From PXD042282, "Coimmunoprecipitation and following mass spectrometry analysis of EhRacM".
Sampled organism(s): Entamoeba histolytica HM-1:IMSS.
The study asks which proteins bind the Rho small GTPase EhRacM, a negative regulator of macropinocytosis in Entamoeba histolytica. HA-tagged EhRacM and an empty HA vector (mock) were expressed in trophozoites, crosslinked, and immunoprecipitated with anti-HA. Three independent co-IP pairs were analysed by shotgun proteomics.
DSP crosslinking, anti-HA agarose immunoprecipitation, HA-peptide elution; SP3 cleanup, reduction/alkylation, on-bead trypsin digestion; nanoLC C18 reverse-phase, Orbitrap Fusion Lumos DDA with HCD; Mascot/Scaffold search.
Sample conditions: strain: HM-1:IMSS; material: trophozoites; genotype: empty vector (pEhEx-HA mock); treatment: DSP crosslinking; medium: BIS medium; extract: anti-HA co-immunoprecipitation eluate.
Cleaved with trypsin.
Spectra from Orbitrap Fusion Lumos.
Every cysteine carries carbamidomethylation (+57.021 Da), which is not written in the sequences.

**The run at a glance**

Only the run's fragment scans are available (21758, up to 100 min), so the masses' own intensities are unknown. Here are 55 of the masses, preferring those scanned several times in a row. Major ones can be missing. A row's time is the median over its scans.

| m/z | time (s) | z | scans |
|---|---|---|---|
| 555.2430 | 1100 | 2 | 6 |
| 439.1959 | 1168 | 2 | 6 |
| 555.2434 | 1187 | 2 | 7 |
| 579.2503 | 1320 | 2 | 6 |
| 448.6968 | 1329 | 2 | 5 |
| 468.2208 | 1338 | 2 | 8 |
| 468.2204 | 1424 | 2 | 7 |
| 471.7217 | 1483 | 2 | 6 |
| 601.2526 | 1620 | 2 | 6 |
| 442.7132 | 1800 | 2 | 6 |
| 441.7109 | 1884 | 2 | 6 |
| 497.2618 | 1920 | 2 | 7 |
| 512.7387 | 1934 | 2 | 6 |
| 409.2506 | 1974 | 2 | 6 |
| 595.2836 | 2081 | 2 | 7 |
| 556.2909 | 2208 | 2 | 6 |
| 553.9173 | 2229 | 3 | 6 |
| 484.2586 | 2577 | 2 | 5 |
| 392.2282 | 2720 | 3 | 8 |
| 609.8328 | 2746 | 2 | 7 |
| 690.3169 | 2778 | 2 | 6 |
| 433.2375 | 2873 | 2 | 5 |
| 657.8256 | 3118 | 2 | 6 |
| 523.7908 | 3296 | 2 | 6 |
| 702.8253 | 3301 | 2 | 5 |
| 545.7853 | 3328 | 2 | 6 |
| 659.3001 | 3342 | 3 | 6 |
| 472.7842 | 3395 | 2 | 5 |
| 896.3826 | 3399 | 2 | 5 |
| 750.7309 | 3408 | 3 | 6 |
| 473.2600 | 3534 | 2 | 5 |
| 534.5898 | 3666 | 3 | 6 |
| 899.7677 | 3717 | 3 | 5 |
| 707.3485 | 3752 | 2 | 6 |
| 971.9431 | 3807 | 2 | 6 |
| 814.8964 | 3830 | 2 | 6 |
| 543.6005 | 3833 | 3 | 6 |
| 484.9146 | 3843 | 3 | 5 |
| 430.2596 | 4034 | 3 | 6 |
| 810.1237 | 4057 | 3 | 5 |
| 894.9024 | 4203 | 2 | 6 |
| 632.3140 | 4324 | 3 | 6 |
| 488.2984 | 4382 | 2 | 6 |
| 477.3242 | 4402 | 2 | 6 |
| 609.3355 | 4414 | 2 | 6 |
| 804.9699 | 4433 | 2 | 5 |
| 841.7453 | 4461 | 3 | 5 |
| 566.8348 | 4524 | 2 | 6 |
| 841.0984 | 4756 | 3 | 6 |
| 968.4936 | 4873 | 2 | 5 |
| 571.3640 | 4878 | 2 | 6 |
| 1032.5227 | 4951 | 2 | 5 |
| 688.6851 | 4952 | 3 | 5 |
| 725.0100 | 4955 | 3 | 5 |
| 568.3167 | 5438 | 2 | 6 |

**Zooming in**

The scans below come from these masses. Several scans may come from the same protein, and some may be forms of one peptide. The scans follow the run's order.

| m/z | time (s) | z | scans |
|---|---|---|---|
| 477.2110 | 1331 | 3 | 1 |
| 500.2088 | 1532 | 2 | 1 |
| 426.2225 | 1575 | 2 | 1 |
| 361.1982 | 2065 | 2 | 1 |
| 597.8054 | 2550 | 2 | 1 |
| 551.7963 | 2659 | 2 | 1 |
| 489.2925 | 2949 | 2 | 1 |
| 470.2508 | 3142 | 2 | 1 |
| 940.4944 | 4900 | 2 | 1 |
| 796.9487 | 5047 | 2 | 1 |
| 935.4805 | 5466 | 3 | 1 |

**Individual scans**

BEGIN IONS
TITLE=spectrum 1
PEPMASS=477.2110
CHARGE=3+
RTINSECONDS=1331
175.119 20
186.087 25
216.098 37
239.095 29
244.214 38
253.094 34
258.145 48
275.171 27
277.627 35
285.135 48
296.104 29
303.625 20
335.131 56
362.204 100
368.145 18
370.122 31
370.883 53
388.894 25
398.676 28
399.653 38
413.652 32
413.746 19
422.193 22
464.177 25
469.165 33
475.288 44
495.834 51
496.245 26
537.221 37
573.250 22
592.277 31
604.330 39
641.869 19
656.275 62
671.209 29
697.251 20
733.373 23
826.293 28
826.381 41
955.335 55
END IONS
Marked peaks: int. SQ at 216.098, int. HD at 253.094, y2-NH3 at 258.145, y2 at 275.171, b2 at 285.135, y3 at 362.204, b6²⁺ at 413.652, b3 at 422.193, b7-H2O²⁺ at 469.165, y4 at 475.288, b4 at 537.221, y9²⁺ at 573.250, y5 at 604.330, b5 at 697.251, y6 at 733.373, b6 at 826.293, b7 at 955.335
Top hit: FHHDCEEISQK
ID confidence: 0.99
Could also be: -
From: acetyl-CoA carboxytransferase (EHI_082530, C4M6A4)
Another precursor seems to contribute: GAGLCTM[+15.9949]TK, 2+, precursor 477.72. Ions: b3 at 186.087, y4 at 496.245, y5 at 656.275, y7 at 826.381

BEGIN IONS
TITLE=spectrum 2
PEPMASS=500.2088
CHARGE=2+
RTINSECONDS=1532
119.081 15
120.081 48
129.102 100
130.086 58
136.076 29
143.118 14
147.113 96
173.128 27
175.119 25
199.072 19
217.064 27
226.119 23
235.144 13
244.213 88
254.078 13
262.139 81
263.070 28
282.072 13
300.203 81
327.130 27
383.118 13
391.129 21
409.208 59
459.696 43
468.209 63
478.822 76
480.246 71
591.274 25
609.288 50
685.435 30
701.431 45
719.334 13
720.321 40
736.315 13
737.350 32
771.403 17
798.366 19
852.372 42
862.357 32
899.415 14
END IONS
Marked peaks: imm(F) at 120.081, y1-H2O at 129.102, y1-NH3 at 130.086, y1 at 147.113, b2-CH4SO at 199.072, y2 at 262.139, b2 at 263.070, b3-CH4SO at 327.130, b3 at 391.129, y3 at 409.208, prec-CH4SO²⁺ at 468.209, y4 at 480.246, y5-H2O at 591.274, y5 at 609.288, y6-H2O at 719.334, y6-NH3 at 720.321, y6 at 737.350, y7 at 852.372
Top hit: M[+15.9949]DQEAFDK
ID confidence: 0.99
Could also be: -
From: acetyl-CoA carboxytransferase (EHI_082530, C4M6A4)

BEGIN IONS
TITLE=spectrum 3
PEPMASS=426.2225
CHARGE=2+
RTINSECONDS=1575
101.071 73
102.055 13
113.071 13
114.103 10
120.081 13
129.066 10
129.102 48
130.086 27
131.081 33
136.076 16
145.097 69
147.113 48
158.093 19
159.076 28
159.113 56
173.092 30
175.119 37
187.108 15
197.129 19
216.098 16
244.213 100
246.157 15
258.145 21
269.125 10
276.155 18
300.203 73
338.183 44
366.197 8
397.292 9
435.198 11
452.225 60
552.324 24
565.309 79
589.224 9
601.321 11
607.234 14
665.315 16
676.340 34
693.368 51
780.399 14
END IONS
Marked peaks: imm(Q) at 101.071, a2 at 131.081, imm(Y) at 136.076, y1-NH3 at 158.093, b2 at 159.076, y1 at 175.119, b3-H2O at 269.125, y2 at 338.183, y3-NH3 at 435.198, y3 at 452.225, y4 at 565.309, y5-NH3 at 676.340, y5 at 693.368, y6 at 780.399
Top hit: ASQINYR
ID confidence: 0.99
Could also be: -
From: acetyl-CoA carboxytransferase (EHI_082530, C4M6A4)

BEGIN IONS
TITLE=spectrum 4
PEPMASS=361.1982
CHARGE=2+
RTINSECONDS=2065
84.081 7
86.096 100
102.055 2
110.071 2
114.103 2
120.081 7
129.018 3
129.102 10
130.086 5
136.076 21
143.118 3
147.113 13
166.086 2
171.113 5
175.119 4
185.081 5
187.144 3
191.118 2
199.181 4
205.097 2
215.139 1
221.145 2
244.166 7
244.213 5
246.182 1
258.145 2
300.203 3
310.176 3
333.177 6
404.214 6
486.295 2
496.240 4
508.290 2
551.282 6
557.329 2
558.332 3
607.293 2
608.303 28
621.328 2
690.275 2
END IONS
Marked peaks: imm(K-NH3) at 84.081, imm(L/I) at 86.096, imm(E) at 102.055, imm(F) at 120.081, y1-H2O at 129.102, y1-NH3 at 130.086, a2 at 143.118, y1 at 147.113, b2 at 171.113, int. GF at 205.097, y2-H2O at 258.145, y3 at 333.177, y4 at 404.214, y5 at 551.282, y6 at 608.303
Top hit: IGFAGEK
ID confidence: 0.99
Could also be: -
From: acetyl-CoA carboxytransferase (EHI_082530, C4M6A4)

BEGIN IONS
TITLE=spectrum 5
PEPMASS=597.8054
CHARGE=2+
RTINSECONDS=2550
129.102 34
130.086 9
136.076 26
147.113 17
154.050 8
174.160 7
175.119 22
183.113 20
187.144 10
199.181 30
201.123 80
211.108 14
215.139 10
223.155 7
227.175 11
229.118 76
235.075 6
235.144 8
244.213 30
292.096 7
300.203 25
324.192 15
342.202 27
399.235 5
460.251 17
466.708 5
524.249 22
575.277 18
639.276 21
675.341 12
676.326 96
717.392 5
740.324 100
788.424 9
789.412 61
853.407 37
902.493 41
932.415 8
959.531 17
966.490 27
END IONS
Marked peaks: y1 at 175.119, int. IT-CO at 187.144, int. LI-CO at 199.181, a2 at 201.123, b2-H2O at 211.108, int. IT at 215.139, int. LI at 227.175, b2 at 229.118, b3-H2O at 324.192, b3 at 342.202, y4-CH4SO at 460.251, y4 at 524.249, y5-CH4SO at 575.277, y5 at 639.276, y6-CH4SO at 676.326, y6 at 740.324, y7-CH4SO at 789.412, y7 at 853.407, y8-CH4SO at 902.493, y8 at 966.490
Top hit: EVLITDTTM[+15.9949]R
ID confidence: 0.99
Could also be: -
From: acetyl-CoA carboxytransferase (EHI_082530, C4M6A4)

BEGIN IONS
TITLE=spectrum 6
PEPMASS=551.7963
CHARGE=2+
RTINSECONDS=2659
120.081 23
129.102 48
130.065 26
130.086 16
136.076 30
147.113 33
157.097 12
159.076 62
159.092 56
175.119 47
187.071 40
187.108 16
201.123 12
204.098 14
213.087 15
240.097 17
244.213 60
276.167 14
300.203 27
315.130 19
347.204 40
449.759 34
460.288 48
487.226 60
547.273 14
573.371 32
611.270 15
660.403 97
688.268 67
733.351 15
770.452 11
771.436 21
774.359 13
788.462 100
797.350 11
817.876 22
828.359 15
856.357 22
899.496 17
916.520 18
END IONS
Marked peaks: a2 at 159.076, y1 at 175.119, b2 at 187.071, int. SL at 201.123, y2 at 276.167, b3 at 315.130, y3 at 347.204, y8-H2O²⁺ at 449.759, y4 at 460.288, y5 at 573.371, y6 at 660.403, y7-H2O at 770.452, y7-NH3 at 771.436, y7 at 788.462, y8-NH3 at 899.496, y8 at 916.520
Top hit: DAQQSLLATR
ID confidence: 0.99
Could also be: -
From: acetyl-CoA carboxytransferase (EHI_082530, C4M6A4)

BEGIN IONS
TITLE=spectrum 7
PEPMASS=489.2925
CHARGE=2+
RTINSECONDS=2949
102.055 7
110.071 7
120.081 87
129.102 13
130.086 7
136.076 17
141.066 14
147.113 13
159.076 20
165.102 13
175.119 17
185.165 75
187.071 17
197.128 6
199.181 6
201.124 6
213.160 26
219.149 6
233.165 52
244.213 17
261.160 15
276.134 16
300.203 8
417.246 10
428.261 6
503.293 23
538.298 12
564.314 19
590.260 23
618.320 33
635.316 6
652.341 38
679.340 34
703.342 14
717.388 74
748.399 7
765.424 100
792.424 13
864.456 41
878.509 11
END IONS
Marked peaks: imm(Y) at 136.076, y1 at 175.119, a2 at 185.165, b2 at 213.160, y4 at 538.298, y5-NH3 at 635.316, y5 at 652.341, y6-NH3 at 748.399, y6 at 765.424, y7 at 878.509
Top hit: VILNTVYR
ID confidence: 0.99
Could also be: -
From: acetyl-CoA carboxytransferase (EHI_082530, C4M6A4)
Another precursor seems to contribute: IFVDNTIR, 2+, precursor 489.28. Ions: b2 at 261.160, y4 at 503.293, y5 at 618.320, y6 at 717.388, y7 at 864.456

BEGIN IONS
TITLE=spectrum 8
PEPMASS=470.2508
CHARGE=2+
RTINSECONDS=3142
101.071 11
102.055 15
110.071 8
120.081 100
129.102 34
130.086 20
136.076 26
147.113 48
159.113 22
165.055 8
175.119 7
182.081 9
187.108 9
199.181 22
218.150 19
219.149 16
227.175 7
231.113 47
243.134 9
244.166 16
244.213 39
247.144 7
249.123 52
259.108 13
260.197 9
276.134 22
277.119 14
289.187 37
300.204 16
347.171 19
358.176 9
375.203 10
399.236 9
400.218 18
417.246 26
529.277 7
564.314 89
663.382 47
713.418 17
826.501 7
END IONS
Marked peaks: imm(Q) at 101.071, a1 at 102.055, imm(F) at 120.081, y1-H2O at 129.102, y1-NH3 at 130.086, y1 at 147.113, y2 at 218.150, int. FV-CO at 219.149, int. FV at 247.144, a2 at 249.123, b2-H2O at 259.108, int. FQ at 276.134, b2 at 277.119, y3 at 289.187, int. FQA at 347.171, b3-H2O at 358.176, int. VFQ at 375.203, y4-H2O at 399.236, y4-NH3 at 400.218, y4 at 417.246, y5 at 564.314, y6 at 663.382
Top hit: EFVFQAAK
ID confidence: 0.99
Could also be: -
From: acetyl-CoA carboxytransferase (EHI_082530, C4M6A4)

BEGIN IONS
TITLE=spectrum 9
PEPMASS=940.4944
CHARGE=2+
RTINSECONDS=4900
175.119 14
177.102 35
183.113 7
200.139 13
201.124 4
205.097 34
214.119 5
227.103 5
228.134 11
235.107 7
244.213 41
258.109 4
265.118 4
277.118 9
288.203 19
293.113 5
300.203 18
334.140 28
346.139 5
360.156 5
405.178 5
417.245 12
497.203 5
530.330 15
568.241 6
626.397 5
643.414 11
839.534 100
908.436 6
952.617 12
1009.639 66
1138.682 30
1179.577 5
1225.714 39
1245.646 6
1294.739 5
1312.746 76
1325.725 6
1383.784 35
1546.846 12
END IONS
Marked peaks: y1 at 175.119, a2 at 177.102, b2 at 205.097, int. YA at 235.107, int. EY-CO at 265.118, int. FE at 277.118, y2 at 288.203, int. EY at 293.113, b3 at 334.140, y3 at 417.245, b4 at 497.203, y4 at 530.330, b5 at 568.241, y5 at 643.414, y7 at 839.534, y8 at 952.617, y9 at 1009.639, y10 at 1138.682, y11 at 1225.714, y12-H2O at 1294.739, y12 at 1312.746, y13 at 1383.784, y14 at 1546.846
Top hit: GFEYASSEGLPVIIEIR
ID confidence: 0.99
Could also be: -
From: acetyl-CoA carboxytransferase (EHI_082530, C4M6A4)

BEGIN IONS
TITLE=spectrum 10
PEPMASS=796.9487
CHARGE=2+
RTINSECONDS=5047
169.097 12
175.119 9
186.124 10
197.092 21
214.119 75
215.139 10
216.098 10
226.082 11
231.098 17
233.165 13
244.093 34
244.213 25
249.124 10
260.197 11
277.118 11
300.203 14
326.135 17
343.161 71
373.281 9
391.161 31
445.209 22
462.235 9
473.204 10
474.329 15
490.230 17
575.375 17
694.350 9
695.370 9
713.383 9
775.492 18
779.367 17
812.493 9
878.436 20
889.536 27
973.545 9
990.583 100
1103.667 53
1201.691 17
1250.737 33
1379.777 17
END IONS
Marked peaks: a2 at 186.124, b2-NH3 at 197.092, b2 at 214.119, int. IT at 215.139, int. TN at 216.098, int. NE-H2O at 226.082, int. NE at 244.093, int. EF-CO at 249.124, y2 at 260.197, int. EF at 277.118, b3-NH3 at 326.135, b3 at 343.161, y3 at 373.281, int. NEF at 391.161, a4 at 462.235, b4-NH3 at 473.204, y4 at 474.329, b4 at 490.230, y5 at 575.375, y7 at 775.492, y8 at 889.536, y9 at 990.583, y10 at 1103.667, y11 at 1250.737, y12 at 1379.777
Top hit: VNEFITNSLTTLLK
ID confidence: 0.99
Could also be: -
From: acetyl-CoA carboxytransferase (EHI_082530, C4M6A4)

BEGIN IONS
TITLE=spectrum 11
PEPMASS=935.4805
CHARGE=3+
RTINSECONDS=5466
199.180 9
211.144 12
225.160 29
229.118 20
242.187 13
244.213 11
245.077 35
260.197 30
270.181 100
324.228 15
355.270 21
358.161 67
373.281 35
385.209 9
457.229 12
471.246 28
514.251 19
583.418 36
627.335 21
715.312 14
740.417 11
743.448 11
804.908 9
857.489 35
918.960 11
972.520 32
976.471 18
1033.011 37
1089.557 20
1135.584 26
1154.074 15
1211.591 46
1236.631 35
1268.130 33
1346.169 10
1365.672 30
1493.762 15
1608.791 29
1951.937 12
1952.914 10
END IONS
Marked peaks: int. PI at 211.144, int. ID at 229.118, a3 at 242.187, int. DE at 245.077, y2 at 260.197, b3 at 270.181, int. PIL at 324.228, y3-H2O at 355.270, int. IDE at 358.161, y3 at 373.281, int. GVID at 385.209, int. VIDE at 457.229, int. IDEI at 471.246, y5 at 583.418, b6 at 627.335, b7 at 740.417, y6 at 743.448, y13²⁺ at 804.908, y7 at 857.489, y15²⁺ at 918.960, y8 at 972.520, y16²⁺ at 976.471, y17²⁺ at 1033.011, y18²⁺ at 1089.557, y9 at 1135.584, y19²⁺ at 1154.074, y20²⁺ at 1211.591, y10 at 1236.631, y21²⁺ at 1268.130, y23²⁺ at 1346.169, y11 at 1365.672, y12 at 1493.762, y13 at 1608.791, y16 at 1951.937
Top hit: LGVIDEIIDEVDKETYDNCPILLK
ID confidence: 0.99
Could also be: -
From: acetyl-CoA carboxytransferase (EHI_082530, C4M6A4)

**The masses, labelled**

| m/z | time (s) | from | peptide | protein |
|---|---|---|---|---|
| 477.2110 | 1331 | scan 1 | FHHDCEEISQK | acetyl-CoA carboxytransferase (C4M6A4) |
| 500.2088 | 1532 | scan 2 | M[+15.9949]DQEAFDK | acetyl-CoA carboxytransferase (C4M6A4) |
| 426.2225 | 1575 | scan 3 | ASQINYR | acetyl-CoA carboxytransferase (C4M6A4) |
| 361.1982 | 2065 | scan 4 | IGFAGEK | acetyl-CoA carboxytransferase (C4M6A4) |
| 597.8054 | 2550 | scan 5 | EVLITDTTM[+15.9949]R | acetyl-CoA carboxytransferase (C4M6A4) |
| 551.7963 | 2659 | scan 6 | DAQQSLLATR | acetyl-CoA carboxytransferase (C4M6A4) |
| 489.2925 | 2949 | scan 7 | VILNTVYR | acetyl-CoA carboxytransferase (C4M6A4) |
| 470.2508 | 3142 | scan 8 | EFVFQAAK | acetyl-CoA carboxytransferase (C4M6A4) |
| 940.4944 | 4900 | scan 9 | GFEYASSEGLPVIIEIR | acetyl-CoA carboxytransferase (C4M6A4) |
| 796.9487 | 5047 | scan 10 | VNEFITNSLTTLLK | acetyl-CoA carboxytransferase (C4M6A4) |
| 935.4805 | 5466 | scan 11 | LGVIDEIIDEVDKETYDNCPILLK | acetyl-CoA carboxytransferase (C4M6A4) |

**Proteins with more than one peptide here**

- Scans 1, 2, 3, 4, 5, 6, 7, 8, 9, 10 and 11: 11 peptides of acetyl-CoA carboxytransferase (EHI_082530, C4M6A4). These scans cover residues 80-96, 160-182, 433-443, 454-477, 479-492, 624-643, 723-730 and 884-890 of its 1244 residues.